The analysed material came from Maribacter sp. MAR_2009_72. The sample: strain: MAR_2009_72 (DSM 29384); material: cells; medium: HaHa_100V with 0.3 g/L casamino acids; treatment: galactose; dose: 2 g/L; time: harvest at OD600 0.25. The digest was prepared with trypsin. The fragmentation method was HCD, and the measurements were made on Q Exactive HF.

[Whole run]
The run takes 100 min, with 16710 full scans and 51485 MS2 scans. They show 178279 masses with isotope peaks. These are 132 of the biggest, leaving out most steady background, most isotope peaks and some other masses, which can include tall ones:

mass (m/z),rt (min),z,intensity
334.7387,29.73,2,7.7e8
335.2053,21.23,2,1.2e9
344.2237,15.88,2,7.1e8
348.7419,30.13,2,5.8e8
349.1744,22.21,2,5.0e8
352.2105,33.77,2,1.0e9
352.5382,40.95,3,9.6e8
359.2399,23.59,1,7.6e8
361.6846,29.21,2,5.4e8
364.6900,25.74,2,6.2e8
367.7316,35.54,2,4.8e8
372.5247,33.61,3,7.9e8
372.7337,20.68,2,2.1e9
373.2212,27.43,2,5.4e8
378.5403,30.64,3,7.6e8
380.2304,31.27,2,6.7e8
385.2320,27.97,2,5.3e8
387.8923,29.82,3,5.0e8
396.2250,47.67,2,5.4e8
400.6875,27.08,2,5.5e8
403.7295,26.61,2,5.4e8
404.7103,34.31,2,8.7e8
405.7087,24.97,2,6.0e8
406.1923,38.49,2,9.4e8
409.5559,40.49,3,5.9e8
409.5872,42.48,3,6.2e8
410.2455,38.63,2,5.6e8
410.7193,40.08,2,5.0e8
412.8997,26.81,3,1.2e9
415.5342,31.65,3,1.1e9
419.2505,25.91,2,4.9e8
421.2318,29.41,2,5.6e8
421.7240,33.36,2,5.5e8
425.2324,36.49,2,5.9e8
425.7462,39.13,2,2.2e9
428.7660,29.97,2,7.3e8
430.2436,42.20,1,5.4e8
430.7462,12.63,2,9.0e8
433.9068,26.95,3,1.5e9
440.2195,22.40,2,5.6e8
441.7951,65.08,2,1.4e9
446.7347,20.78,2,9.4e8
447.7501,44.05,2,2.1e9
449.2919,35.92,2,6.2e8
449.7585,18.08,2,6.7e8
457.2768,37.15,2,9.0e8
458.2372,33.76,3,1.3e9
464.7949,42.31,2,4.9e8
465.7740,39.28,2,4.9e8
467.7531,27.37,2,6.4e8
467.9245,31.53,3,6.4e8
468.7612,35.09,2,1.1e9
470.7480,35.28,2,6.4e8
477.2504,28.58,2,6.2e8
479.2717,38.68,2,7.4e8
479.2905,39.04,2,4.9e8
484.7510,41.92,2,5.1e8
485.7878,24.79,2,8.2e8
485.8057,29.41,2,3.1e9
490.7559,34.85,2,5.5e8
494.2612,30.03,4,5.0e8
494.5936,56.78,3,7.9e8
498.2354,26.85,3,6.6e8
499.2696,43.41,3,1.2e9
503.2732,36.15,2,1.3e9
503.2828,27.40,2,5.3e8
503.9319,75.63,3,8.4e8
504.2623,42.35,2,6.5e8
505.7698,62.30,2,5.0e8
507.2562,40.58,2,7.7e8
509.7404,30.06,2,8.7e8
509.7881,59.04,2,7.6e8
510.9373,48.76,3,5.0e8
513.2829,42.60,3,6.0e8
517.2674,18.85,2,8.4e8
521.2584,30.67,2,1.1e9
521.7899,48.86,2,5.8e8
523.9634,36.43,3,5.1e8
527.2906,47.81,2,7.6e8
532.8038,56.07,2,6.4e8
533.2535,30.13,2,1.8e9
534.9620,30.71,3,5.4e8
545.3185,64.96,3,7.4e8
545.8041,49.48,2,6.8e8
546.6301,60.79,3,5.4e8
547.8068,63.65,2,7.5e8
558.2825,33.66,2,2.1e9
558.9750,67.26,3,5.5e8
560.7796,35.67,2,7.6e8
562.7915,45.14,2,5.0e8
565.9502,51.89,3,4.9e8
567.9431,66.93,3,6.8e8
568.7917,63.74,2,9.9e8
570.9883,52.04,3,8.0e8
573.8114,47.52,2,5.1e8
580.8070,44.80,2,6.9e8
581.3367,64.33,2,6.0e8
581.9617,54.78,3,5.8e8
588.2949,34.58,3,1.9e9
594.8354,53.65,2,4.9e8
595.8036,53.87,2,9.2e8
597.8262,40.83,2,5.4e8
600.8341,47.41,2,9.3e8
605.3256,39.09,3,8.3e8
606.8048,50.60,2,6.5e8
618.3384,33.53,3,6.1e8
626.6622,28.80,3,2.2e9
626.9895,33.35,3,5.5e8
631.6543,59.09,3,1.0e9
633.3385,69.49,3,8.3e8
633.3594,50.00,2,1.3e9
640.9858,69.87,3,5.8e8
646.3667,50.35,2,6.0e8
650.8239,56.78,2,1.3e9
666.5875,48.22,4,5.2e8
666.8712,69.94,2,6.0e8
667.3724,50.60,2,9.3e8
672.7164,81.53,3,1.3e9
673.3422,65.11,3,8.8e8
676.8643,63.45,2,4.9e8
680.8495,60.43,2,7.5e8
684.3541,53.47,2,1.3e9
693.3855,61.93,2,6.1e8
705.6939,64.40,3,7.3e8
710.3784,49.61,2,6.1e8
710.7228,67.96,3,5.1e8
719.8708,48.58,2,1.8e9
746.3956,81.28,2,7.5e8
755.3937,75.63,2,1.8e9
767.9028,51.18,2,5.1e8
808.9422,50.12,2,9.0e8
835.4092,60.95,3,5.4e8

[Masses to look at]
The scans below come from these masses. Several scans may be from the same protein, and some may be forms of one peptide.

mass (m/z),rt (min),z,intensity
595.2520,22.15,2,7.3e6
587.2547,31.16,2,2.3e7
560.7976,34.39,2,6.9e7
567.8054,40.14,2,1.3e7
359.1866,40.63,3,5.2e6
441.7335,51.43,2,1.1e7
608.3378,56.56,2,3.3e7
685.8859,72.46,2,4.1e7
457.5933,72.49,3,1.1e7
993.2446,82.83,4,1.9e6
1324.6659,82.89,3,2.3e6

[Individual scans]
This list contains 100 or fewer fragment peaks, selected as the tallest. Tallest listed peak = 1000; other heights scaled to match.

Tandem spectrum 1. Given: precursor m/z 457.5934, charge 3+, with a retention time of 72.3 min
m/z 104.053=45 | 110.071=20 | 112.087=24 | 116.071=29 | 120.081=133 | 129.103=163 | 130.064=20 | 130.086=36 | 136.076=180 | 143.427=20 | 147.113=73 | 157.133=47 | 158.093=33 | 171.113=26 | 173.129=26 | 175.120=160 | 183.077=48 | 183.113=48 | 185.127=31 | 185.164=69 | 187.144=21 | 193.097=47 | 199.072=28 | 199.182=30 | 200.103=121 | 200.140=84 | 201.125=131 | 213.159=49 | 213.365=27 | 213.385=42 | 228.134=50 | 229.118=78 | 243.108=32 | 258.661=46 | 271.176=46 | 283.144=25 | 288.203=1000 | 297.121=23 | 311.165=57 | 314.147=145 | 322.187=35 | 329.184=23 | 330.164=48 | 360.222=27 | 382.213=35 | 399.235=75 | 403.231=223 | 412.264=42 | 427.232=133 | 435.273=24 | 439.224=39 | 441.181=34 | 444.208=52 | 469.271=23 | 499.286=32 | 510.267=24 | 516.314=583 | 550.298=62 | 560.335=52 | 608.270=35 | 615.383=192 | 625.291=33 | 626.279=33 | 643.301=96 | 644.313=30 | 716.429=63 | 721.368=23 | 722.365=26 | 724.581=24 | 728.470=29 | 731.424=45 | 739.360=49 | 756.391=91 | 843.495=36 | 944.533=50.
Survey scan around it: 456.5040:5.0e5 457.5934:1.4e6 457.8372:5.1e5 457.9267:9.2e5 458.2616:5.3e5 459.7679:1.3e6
Ranked matches:
#1 AQNITDLVLDLR (confidence 0.99)
Interpreted peaks: 112.087 -> imm R-NH3, 158.093 -> y1-NH3, 175.120 -> y1, 183.077 -> b2-NH3, 185.164 -> int LV-CO, 200.103 -> b2, 200.140 -> int NI-CO, 201.125 -> int DL-CO, 213.159 -> int LV, 228.134 -> int NI, 229.118 -> int DL, 243.108 -> int QN, 258.661 -> y4 2+, 271.176 -> y2-NH3, 288.203 -> y2, 297.121 -> b3-NH3, 314.147 -> b3, 329.184 -> int NIT, 330.164 -> int ITD, 399.235 -> a4, 403.231 -> y3, 427.232 -> b4, 444.208 -> int NITD, 499.286 -> y4-NH3, 510.267 -> b5-H2O, 516.314 -> y4, 615.383 -> y5, 625.291 -> b6-H2O, 626.279 -> b6-NH3, 643.301 -> b6, 728.470 -> y6, 739.360 -> b7-NH3, 756.391 -> b7, 843.495 -> y7, 944.533 -> y8

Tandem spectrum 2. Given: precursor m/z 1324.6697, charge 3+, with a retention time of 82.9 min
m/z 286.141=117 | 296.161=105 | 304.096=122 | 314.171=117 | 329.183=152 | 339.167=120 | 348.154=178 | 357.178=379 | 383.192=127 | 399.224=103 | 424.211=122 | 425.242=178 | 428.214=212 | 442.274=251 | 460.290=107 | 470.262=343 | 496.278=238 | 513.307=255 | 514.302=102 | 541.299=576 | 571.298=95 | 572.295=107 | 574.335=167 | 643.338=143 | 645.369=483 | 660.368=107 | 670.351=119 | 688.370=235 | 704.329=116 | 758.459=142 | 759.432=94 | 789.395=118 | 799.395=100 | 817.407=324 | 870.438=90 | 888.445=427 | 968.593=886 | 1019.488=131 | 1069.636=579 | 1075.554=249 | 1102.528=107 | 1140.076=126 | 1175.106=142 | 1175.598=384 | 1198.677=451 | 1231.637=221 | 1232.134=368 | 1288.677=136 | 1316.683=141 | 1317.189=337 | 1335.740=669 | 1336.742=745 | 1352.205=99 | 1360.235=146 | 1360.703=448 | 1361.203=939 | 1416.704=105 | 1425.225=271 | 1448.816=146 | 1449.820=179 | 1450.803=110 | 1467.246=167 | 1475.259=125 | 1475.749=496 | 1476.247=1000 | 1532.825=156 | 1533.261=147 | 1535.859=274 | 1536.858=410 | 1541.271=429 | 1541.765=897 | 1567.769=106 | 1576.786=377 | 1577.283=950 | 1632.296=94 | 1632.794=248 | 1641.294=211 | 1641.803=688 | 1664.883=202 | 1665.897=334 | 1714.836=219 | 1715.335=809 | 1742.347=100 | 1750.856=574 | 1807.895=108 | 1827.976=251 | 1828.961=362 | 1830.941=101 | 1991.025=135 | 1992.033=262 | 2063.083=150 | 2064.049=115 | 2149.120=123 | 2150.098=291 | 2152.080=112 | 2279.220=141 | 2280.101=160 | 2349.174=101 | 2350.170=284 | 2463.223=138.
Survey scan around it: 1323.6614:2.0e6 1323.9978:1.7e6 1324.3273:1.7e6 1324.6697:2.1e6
Ranked matches:
#1 AGVELAFESMTESGIIGESAYYESLHETPLIANTIAR at M+2 (confidence 0.90)
Protein: a variant or close relative of Ketol-acid reductoisomerase (NADP(+)) (ilvC, A0A1H4R2J9, Maribacter dokdonensis)
Interpreted peaks: 286.141 -> int GVE, 296.161 -> int ELA-H2O, 314.171 -> int ELA, 329.183 -> a4, 339.167 -> b4-H2O, 348.154 -> int AFE, 357.178 -> b4, 399.224 -> int GVEL, 442.274 -> y4-H2O, 460.290 -> y4, 470.262 -> b5, 513.307 -> a6, 541.299 -> b6, 574.335 -> y5, 645.369 -> y6, 670.351 -> b7-H2O, 688.370 -> b7, 758.459 -> y7, 759.432 -> y14-H2O 2+, 799.395 -> b8-H2O, 817.407 -> b8, 968.593 -> y9, 1069.636 -> y10, 1198.677 -> y11, 1335.740 -> y12, 1336.742 -> y12 isotope, 1448.816 -> y13, 1449.820 -> y13 isotope, 1535.859 -> y14, 1536.858 -> y14 isotope, 1577.283 -> y29 2+, 1632.794 -> y30-H2O 2+, 1641.803 -> y30 2+, 1715.335 -> y31 2+, 1742.347 -> y32-NH3 2+, 1750.856 -> y32 2+, 1827.976 -> y16, 1991.025 -> y17, 1992.033 -> y17 isotope, 2149.120 -> y19

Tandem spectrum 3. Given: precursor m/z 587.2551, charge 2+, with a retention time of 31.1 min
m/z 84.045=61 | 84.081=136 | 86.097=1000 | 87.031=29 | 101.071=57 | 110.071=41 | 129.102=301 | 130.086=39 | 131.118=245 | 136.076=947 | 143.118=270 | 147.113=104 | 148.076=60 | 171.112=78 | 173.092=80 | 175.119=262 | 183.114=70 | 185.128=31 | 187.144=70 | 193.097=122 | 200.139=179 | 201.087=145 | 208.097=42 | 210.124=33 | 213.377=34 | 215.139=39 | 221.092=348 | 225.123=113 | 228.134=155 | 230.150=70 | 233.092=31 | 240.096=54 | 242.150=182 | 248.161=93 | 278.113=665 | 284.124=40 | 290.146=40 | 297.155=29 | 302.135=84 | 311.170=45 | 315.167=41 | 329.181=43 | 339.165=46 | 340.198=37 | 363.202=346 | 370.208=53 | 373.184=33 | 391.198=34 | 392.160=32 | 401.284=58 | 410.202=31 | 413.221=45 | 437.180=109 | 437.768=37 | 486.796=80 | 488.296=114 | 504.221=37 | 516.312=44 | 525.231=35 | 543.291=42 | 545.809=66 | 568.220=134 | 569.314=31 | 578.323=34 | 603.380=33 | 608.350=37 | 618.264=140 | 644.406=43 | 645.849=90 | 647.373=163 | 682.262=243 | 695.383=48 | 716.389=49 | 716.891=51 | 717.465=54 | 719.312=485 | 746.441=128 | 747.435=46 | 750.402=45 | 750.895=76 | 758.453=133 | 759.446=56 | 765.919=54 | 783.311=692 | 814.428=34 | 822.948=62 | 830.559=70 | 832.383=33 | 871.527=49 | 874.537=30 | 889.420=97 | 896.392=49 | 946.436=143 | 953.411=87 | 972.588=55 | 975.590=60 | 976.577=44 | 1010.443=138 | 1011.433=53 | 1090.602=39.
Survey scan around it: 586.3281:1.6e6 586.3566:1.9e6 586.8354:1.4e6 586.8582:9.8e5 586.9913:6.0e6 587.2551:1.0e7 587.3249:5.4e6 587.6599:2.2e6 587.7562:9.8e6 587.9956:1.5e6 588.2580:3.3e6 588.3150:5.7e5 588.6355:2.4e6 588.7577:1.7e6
Ranked matches:
#1 YGGITNMM(ox)DR (confidence 0.95)
Protein: a variant or close relative of Ketol-acid reductoisomerase (NADP(+)) (ilvC, A0A1H4R2J9, Maribacter dokdonensis)
Interpreted peaks: 86.097 -> imm L/I, 136.076 -> imm Y, 143.118 -> int GI-CO, 171.112 -> int GI, 175.119 -> y1, 187.144 -> int IT-CO, 193.097 -> a2, 215.139 -> int IT, 221.092 -> b2, 228.134 -> int GGI, 278.113 -> b3, 290.146 -> y2, 311.170 -> int ITN-H2O, 329.181 -> int ITN, 363.202 -> a4, 373.184 -> b4-H2O, 391.198 -> b4, 392.160 -> y6 2+, 437.180 -> y3, 504.221 -> y4-CH4SO, 568.220 -> y4, 618.264 -> y5-CH4SO, 682.262 -> y5, 719.312 -> b7-H2O, 783.311 -> y6, 889.420 -> y8-CH4SO, 896.392 -> y7, 946.436 -> y9-CH4SO, 953.411 -> y8, 1010.443 -> y9
Looks chimeric with: LQQVAEDTKVGGATLTK, 3+, precursor 586.99. Ions: 147.113 -> y1, 242.150 -> b2, 248.161 -> y2, 370.208 -> b3, 647.373 -> y7, 746.441 -> y8, 874.537 -> y9, 1090.602 -> y11

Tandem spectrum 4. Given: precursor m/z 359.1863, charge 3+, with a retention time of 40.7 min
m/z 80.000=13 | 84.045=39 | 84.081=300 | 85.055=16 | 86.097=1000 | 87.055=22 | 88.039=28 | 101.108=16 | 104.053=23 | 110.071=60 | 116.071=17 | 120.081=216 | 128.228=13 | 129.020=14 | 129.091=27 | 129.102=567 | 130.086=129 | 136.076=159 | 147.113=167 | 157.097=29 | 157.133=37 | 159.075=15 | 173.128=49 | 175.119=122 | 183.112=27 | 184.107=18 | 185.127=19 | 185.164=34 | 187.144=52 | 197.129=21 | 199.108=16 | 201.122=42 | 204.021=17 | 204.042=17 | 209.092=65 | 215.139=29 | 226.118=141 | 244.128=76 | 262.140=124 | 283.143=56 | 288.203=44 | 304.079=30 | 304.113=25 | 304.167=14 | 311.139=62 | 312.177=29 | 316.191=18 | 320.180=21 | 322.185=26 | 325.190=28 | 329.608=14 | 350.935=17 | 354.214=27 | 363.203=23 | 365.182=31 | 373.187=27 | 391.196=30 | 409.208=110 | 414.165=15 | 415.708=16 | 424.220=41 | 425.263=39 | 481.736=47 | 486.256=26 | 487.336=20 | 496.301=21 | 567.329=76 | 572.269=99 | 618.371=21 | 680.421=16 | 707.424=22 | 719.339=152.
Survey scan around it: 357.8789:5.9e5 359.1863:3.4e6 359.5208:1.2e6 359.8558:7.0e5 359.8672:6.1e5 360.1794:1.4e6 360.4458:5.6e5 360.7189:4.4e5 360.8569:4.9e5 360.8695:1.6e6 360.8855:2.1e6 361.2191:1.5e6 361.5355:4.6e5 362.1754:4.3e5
Ranked matches:
#1 LDKFYFDK (confidence 0.99)
Protein: Outer membrane protein OmpA (SAMN05192545_2755, A0ABY0URX3, Maribacter dokdonensis)
Interpreted peaks: 84.081 -> imm K-NH3, 86.097 -> imm L/I, 88.039 -> imm D, 101.108 -> imm K, 120.081 -> imm F, 129.102 -> y1-H2O, 130.086 -> y1-NH3, 136.076 -> imm Y, 147.113 -> y1, 201.122 -> a2, 244.128 -> y2-H2O, 262.140 -> y2, 283.143 -> int FY-CO, 311.139 -> int FY, 391.196 -> y3-H2O, 409.208 -> y3, 415.708 -> y6-NH3 2+, 424.220 -> y6 2+, 481.736 -> y7 2+, 572.269 -> y4, 719.339 -> y5

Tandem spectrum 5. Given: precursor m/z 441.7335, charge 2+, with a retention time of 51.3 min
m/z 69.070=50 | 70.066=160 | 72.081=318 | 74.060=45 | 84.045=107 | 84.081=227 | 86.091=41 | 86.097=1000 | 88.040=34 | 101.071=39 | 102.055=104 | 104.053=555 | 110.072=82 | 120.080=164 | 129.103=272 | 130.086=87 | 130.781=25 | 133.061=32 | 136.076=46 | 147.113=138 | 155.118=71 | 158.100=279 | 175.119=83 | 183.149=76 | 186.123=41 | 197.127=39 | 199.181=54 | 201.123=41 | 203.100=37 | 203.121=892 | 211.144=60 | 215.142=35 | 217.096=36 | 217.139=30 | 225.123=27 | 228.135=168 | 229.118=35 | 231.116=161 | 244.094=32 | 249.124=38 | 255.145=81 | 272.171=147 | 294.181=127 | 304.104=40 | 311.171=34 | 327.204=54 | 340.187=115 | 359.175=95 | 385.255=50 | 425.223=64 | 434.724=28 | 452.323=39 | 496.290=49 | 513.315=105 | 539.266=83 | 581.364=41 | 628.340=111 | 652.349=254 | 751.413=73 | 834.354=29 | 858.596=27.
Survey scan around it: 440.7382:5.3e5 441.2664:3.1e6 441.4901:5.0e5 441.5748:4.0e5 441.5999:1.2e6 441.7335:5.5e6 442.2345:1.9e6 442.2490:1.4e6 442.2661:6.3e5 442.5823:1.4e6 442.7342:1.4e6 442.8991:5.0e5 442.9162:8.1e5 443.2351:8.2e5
Ranked matches:
#1 MVLNMFK (confidence 0.99)
Protein: Bacillithiol system protein YtxJ (SAMN05192545_1181, A0ABY0U9Y9, Maribacter dokdonensis)
Interpreted peaks: 72.081 -> imm V, 84.081 -> imm K-NH3, 86.097 -> imm L/I, 104.053 -> imm M, 120.080 -> imm F, 129.103 -> y1-H2O, 130.086 -> y1-NH3, 147.113 -> y1, 203.121 -> a2, 228.135 -> int LN, 231.116 -> b2, 294.181 -> y2, 327.204 -> int VLN, 359.175 -> int LNM, 425.223 -> y3, 539.266 -> y4, 652.349 -> y5, 751.413 -> y6

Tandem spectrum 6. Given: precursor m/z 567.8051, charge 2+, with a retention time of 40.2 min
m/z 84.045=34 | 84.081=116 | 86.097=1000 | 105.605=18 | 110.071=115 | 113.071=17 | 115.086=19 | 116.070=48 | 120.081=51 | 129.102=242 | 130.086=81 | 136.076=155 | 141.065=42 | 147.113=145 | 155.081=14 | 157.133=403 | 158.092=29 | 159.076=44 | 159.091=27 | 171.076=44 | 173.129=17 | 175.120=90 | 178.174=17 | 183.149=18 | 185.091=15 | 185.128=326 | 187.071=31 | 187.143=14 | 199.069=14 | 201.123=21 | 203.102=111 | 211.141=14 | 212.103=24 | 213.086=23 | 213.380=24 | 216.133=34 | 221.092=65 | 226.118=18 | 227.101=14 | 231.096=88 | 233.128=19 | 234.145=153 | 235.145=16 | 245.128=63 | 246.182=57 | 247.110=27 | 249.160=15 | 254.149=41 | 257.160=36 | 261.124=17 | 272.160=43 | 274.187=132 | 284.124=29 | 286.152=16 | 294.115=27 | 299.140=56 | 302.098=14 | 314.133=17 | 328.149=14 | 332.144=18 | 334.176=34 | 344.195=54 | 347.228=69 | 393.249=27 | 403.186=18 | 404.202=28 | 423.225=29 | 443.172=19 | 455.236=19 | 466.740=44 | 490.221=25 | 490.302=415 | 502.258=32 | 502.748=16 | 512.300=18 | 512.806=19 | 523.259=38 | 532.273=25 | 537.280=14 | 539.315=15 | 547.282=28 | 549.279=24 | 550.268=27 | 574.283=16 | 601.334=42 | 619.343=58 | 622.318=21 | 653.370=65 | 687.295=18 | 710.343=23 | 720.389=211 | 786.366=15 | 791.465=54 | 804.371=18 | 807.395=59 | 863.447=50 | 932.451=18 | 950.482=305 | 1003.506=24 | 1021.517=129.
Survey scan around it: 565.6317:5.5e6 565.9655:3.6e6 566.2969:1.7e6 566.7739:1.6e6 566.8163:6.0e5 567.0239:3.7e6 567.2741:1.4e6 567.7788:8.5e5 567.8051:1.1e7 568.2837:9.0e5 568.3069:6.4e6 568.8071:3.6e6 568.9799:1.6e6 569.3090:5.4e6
Ranked matches:
#1 IASE(me)TEPFVK (confidence 0.90)
Interpreted peaks: 84.045 -> imm E-H2O, 84.081 -> imm K-NH3, 86.097 -> imm L/I, 120.081 -> imm F, 129.102 -> y1-H2O, 130.086 -> y1-NH3, 141.065 -> int AS-H2O, 147.113 -> y1, 157.133 -> a2, 159.076 -> int AS, 185.128 -> b2, 203.102 -> int SE(me)-CO, 213.086 -> int SE(me)-H2O, 227.101 -> int EP, 231.096 -> int SE(me), 245.128 -> int PF, 246.182 -> y2, 254.149 -> b3-H2O, 272.160 -> b3, 314.133 -> int SE(me)T-H2O, 328.149 -> int TEP, 332.144 -> int SE(me)T, 344.195 -> int PFV, 393.249 -> y3, 423.225 -> y7-H2O 2+, 466.740 -> y8-H2O 2+, 490.302 -> y4, 502.258 -> y9-H2O 2+, 502.748 -> y9-NH3 2+, 601.334 -> y5-H2O, 619.343 -> y5, 720.389 -> y6, 863.447 -> y7, 950.482 -> y8, 1003.506 -> y9-H2O, 1021.517 -> y9

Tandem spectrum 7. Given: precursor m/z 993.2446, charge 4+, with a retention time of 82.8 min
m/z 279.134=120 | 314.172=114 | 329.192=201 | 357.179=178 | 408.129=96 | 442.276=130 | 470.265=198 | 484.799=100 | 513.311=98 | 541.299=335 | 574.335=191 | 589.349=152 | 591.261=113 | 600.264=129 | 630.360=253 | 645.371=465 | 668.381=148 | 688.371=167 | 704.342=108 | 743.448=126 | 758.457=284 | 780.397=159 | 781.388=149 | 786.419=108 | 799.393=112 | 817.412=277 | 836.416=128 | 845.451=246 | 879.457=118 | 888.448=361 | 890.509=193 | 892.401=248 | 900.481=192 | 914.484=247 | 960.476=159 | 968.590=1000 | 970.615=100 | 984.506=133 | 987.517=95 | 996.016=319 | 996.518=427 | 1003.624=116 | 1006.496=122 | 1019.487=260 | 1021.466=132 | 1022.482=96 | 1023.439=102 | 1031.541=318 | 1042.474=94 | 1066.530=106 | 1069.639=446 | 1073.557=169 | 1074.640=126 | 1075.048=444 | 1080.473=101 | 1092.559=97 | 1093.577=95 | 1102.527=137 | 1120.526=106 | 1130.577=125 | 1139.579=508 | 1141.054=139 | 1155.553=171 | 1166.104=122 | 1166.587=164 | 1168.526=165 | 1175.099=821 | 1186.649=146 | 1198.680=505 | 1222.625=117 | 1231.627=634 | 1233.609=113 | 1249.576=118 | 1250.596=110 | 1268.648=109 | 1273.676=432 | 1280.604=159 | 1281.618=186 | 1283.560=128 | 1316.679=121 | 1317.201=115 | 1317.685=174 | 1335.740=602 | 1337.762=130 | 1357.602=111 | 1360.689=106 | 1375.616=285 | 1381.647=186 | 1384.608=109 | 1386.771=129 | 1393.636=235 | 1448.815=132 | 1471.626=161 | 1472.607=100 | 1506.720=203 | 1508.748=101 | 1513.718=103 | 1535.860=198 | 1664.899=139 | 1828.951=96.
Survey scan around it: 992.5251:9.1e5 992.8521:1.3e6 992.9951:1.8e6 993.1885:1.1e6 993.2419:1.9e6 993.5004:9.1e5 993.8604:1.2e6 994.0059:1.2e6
Ranked matches:
#1 AGVELAFESMTESGIIGESAYYESLHETPLIANTIAR (confidence 0.99)
Protein: a variant or close relative of Ketol-acid reductoisomerase (NADP(+)) (ilvC, A0A1H4R2J9, Maribacter dokdonensis)
Interpreted peaks: 314.172 -> int ELA, 357.179 -> b4, 442.276 -> y4-H2O, 470.265 -> b5, 484.799 -> y9 2+, 541.299 -> b6, 574.335 -> y5, 645.371 -> y6, 668.381 -> y12 2+, 688.371 -> b7, 758.457 -> y7, 799.393 -> b8-H2O, 817.412 -> b8, 914.484 -> y16 2+, 968.590 -> y9, 987.517 -> y17-NH3 2+, 996.016 -> y17 2+, 996.518 -> y17 2+ isotope, 1031.541 -> y18 2+, 1066.530 -> y19-NH3 2+, 1069.639 -> y10, 1075.048 -> y19 2+, 1130.577 -> y20-H2O 2+, 1139.579 -> y20 2+, 1198.680 -> y11, 1335.740 -> y12, 1448.815 -> y13, 1535.860 -> y14, 1664.899 -> y15

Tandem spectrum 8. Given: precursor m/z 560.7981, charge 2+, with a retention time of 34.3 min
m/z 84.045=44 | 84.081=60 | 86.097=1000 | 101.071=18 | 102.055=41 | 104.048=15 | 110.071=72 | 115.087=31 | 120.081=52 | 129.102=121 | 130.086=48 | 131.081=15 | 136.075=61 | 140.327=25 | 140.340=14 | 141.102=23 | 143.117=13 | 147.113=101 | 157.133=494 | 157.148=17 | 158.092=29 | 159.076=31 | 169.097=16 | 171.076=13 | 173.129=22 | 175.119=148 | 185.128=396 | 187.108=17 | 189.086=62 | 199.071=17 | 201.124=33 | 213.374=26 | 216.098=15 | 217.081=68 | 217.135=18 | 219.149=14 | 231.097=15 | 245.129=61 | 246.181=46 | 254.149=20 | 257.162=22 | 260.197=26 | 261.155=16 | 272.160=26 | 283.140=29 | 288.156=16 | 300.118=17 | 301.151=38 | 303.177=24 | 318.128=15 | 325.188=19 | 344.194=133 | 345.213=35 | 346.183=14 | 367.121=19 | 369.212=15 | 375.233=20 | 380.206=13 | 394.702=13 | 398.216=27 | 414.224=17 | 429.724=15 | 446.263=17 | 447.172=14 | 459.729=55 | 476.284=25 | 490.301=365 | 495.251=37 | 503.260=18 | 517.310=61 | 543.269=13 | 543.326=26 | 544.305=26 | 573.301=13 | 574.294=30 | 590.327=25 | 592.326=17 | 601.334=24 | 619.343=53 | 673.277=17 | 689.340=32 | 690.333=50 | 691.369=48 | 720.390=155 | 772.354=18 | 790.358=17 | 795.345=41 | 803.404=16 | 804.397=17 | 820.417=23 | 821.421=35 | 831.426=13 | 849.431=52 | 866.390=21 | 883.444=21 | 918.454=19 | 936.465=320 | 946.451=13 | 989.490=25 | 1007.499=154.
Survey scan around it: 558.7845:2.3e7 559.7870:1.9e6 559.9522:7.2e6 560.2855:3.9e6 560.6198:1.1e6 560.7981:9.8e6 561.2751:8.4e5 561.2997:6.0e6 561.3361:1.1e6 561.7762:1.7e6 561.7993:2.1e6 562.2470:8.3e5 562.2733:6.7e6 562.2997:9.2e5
Against scan 6, this peptide measures about 14.01 Da lighter. The peaks in common include that scan's b2, b3, y1, y2, y4, y5 and y6. Moved by the same mass: that scan's y7 to 849.431, y8 to 936.465, y9 to 1007.499.
Ranked matches:
#1 IASETEPFVK (confidence 0.99)
Interpreted peaks: 84.045 -> imm E-H2O, 84.081 -> imm K-NH3, 86.097 -> imm L/I, 102.055 -> imm E, 120.081 -> imm F, 129.102 -> y1-H2O, 130.086 -> y1-NH3, 131.081 -> int AS-CO, 147.113 -> y1, 157.133 -> a2, 159.076 -> int AS, 185.128 -> b2, 189.086 -> int SE-CO, 199.071 -> int SE-H2O, 217.081 -> int SE, 217.135 -> int PF-CO, 231.097 -> int ET, 245.129 -> int PF, 246.181 -> y2, 254.149 -> b3-H2O, 272.160 -> b3, 300.118 -> int SET-H2O, 318.128 -> int SET, 344.194 -> int PFV, 447.172 -> int SETE, 459.729 -> y8-H2O 2+, 490.301 -> y4, 495.251 -> y9-H2O 2+, 601.334 -> y5-H2O, 619.343 -> y5, 720.390 -> y6, 831.426 -> y7-H2O, 849.431 -> y7, 918.454 -> y8-H2O, 936.465 -> y8, 989.490 -> y9-H2O, 1007.499 -> y9

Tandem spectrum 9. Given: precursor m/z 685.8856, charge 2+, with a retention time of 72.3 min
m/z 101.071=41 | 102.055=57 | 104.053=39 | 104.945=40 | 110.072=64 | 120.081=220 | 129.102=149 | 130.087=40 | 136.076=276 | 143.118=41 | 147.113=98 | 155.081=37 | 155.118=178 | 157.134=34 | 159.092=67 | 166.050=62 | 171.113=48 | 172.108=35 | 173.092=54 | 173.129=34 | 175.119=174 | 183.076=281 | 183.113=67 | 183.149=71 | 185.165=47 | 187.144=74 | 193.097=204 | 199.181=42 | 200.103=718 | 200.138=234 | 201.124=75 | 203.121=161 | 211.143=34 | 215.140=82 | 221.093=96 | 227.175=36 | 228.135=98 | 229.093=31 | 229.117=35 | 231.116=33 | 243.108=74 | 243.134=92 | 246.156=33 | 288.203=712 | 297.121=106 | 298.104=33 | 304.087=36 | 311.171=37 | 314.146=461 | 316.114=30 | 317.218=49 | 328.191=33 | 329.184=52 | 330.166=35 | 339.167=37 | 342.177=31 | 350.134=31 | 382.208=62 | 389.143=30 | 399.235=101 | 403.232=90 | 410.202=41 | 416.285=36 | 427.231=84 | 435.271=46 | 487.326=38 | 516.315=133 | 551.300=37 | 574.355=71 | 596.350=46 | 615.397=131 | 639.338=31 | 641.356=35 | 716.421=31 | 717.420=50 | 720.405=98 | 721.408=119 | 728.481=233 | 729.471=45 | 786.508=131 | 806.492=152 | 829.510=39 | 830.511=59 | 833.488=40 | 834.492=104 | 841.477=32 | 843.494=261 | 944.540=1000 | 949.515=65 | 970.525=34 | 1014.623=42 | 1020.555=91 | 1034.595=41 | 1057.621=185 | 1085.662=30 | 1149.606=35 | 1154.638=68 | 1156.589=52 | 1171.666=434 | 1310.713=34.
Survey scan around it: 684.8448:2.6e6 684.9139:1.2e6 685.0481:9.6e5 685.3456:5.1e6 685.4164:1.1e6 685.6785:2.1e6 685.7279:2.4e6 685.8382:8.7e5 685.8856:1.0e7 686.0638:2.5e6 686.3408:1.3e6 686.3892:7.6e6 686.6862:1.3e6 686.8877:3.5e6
Same neutral mass as scan 1, at another charge and at about the same time. Shared peaks include scan 1's b3, b4, y1, y2, y3, y4, y7 and y8.
Ranked matches:
#1 AQNITDLVLDLR (confidence 0.99)
Interpreted peaks: 101.071 -> imm Q, 172.108 -> a2, 175.119 -> y1, 183.076 -> b2-NH3, 187.144 -> int IT-CO, 200.103 -> b2, 200.138 -> int NI-CO, 201.124 -> int DL-CO, 215.140 -> int IT, 228.135 -> int NI, 229.117 -> int DL, 243.108 -> int QN, 288.203 -> y2, 297.121 -> b3-NH3, 311.171 -> int NIT-H2O, 314.146 -> b3, 329.184 -> int NIT, 330.166 -> int ITD, 399.235 -> a4, 403.232 -> y3, 410.202 -> b4-NH3, 427.231 -> b4, 516.315 -> y4, 641.356 -> y11-H2O 2+, 843.494 -> y7, 944.540 -> y8, 1057.621 -> y9, 1154.638 -> y10-NH3, 1171.666 -> y10

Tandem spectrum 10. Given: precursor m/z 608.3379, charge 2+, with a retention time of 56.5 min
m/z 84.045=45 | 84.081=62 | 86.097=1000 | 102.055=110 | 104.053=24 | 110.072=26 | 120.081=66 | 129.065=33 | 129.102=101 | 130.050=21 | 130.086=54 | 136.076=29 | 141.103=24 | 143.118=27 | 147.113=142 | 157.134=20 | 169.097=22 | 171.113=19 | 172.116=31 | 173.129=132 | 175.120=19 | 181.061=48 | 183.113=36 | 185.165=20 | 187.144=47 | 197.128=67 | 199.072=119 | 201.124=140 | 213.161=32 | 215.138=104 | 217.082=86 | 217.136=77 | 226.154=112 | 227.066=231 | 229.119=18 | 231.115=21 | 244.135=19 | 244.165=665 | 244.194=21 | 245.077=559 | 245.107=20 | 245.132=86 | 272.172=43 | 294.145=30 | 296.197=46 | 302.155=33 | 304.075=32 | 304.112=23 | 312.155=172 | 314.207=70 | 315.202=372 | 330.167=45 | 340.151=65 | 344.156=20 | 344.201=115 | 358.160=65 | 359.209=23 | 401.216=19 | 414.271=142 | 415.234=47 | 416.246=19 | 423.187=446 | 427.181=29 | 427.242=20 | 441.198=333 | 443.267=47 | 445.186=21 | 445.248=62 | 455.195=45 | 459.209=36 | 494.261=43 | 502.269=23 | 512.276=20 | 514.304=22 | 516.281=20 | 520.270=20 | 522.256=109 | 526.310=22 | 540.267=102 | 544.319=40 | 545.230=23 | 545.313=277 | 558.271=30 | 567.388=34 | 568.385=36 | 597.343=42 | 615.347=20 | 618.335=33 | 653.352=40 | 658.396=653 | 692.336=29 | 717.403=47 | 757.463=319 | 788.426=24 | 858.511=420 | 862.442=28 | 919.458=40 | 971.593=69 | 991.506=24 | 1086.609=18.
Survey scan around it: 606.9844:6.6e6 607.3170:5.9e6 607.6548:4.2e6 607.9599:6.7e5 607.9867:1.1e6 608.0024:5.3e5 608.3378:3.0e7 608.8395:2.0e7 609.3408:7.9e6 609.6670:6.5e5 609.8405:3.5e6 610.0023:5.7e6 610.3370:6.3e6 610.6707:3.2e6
Ranked matches:
#1 EDLTVIMVAPK (confidence 0.50)
#2 EDITVIMVAPK (confidence 0.50)
These differ only by I and L, which have the same mass.
Protein: a variant or close relative of Ketol-acid reductoisomerase (NADP(+)) (ilvC, A0A1H4R2J9, Maribacter dokdonensis)
Interpreted peaks under the best match: 84.045 -> imm E-H2O, 84.081 -> imm K-NH3, 86.097 -> imm L/I, 102.055 -> a1, 104.053 -> imm M, 129.102 -> y1-H2O, 130.086 -> y1-NH3, 141.103 -> int AP-CO, 143.118 -> int VA-CO, 147.113 -> y1, 169.097 -> int AP, 171.113 -> int VA, 173.129 -> int TV-CO, 183.113 -> int TV-H2O, 185.165 -> int VI-CO, 187.144 -> int LT-CO, 197.128 -> int LT-H2O, 201.124 -> int TV, 213.161 -> int VI, 215.138 -> int LT, 217.082 -> a2, 217.136 -> int IM-CO, 226.154 -> y2-H2O, 227.066 -> b2-H2O, 229.119 -> int DL, 231.115 -> int MV, 244.165 -> y2, 245.077 -> b2, 245.132 -> int IM, 296.197 -> int LTV-H2O, 302.155 -> int MVA, 314.207 -> int LTV, 315.202 -> y3, 330.167 -> a3, 340.151 -> b3-H2O, 344.201 -> int VIM, 358.160 -> b3, 414.271 -> y4, 415.234 -> int IMVA, 441.198 -> b4-H2O, 443.267 -> int VIMV, 445.248 -> int TVIM, 459.209 -> b4, 540.267 -> b5-H2O, 545.313 -> y5, 558.271 -> b5, 653.352 -> b6-H2O, 658.396 -> y6, 757.463 -> y7, 858.511 -> y8, 971.593 -> y9
Looks chimeric with: HNAPVVVIAGGLGSFEPR, 3+, precursor 607.33. Ions: 175.120 -> y1, 272.172 -> y2, 401.216 -> y3, 618.335 -> b6, 692.336 -> y6, 717.403 -> b7, 862.442 -> y8, 919.458 -> y9

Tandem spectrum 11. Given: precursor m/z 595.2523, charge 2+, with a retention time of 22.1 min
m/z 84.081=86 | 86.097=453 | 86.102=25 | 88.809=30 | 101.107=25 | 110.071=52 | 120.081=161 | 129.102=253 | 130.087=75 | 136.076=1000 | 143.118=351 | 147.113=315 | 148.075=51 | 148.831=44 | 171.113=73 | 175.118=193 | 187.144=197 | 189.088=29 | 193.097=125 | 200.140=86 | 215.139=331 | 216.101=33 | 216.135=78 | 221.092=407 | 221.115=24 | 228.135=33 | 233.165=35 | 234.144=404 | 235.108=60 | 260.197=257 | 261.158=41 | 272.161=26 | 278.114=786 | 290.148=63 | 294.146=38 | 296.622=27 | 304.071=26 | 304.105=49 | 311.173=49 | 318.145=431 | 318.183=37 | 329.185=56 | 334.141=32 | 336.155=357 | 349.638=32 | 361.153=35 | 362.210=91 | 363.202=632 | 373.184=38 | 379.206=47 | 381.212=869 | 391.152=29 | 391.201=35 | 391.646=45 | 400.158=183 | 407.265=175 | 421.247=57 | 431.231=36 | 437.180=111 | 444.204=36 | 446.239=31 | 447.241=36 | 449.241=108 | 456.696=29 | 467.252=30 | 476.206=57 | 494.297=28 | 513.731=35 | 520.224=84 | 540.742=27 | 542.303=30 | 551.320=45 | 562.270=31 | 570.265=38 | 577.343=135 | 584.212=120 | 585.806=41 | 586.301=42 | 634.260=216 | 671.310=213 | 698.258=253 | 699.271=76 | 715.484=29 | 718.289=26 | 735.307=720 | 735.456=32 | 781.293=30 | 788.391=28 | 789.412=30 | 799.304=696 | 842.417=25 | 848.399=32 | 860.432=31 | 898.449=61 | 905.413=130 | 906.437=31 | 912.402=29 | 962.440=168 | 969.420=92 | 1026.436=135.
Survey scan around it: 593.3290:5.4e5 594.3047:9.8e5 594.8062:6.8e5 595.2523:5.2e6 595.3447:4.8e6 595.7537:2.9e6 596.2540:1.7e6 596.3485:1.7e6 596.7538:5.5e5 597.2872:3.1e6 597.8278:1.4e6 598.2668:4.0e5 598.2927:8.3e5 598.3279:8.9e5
Against scan 3, the neutral mass is about 15.99 Da heavier. Shared peaks include that scan's b2, b3, b4, y1, y2 and y3. Shifted by that mass, divided by the ion's charge: scan 3's y4 to 584.212, y5 to 698.258, y6 to 799.304, y6 2+ to 400.158, y7 to 912.402.
Ranked matches:
#1 YGGITNM(ox)M(ox)DR (confidence 0.99)
Protein: a variant or close relative of Ketol-acid reductoisomerase (NADP(+)) (ilvC, A0A1H4R2J9, Maribacter dokdonensis)
Interpreted peaks: 86.097 -> imm L/I, 136.076 -> imm Y, 143.118 -> int GI-CO, 171.113 -> int GI, 175.118 -> y1, 187.144 -> int IT-CO, 193.097 -> a2, 215.139 -> int IT, 221.092 -> b2, 228.135 -> int GGI, 272.161 -> int GIT, 278.114 -> b3, 290.148 -> y2, 349.638 -> y5 2+, 363.202 -> a4, 373.184 -> b4-H2O, 391.152 -> y6-H2O 2+, 391.201 -> b4, 391.646 -> y6-NH3 2+, 400.158 -> y6 2+, 437.180 -> y3, 456.696 -> y7 2+, 476.206 -> y8-H2O 2+, 513.731 -> y9 2+, 584.212 -> y4, 634.260 -> y5-CH4SO, 698.258 -> y5, 735.307 -> b7-H2O, 781.293 -> y6-H2O, 799.304 -> y6, 848.399 -> y7-CH4SO, 905.413 -> y8-CH4SO, 912.402 -> y7, 962.440 -> y9-CH4SO, 969.420 -> y8, 1026.436 -> y9

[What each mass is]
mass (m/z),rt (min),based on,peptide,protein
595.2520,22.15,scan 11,YGGITNM(ox)M(ox)DR,a variant or close relative of ilvC
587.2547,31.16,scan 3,YGGITNMM(ox)DR,a variant or close relative of ilvC
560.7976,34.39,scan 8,IASETEPFVK,-
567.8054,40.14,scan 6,IASE(me)TEPFVK,-
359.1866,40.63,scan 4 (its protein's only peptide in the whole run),LDKFYFDK,Outer membrane protein OmpA (A0ABY0URX3) (rests on one peptide)
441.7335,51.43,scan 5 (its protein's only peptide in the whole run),MVLNMFK,Bacillithiol system protein YtxJ (A0ABY0U9Y9) (rests on one peptide)
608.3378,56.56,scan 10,EDLTVIMVAPK (I or L uncertain),a variant or close relative of ilvC
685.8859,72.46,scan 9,AQNITDLVLDLR,-
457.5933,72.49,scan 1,AQNITDLVLDLR,-
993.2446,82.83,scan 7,AGVELAFESMTESGIIGESAYYESLHETPLIANTIAR,a variant or close relative of ilvC
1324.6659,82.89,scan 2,AGVELAFESMTESGIIGESAYYESLHETPLIANTIAR at M+2,a variant or close relative of ilvC

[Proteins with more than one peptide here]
- Scans 2, 3, 7, 10 and 11: 3 peptides of Ketol-acid reductoisomerase (NADP(+)) (ilvC, A0A1H4R2J9, Maribacter dokdonensis) or of its close relatives.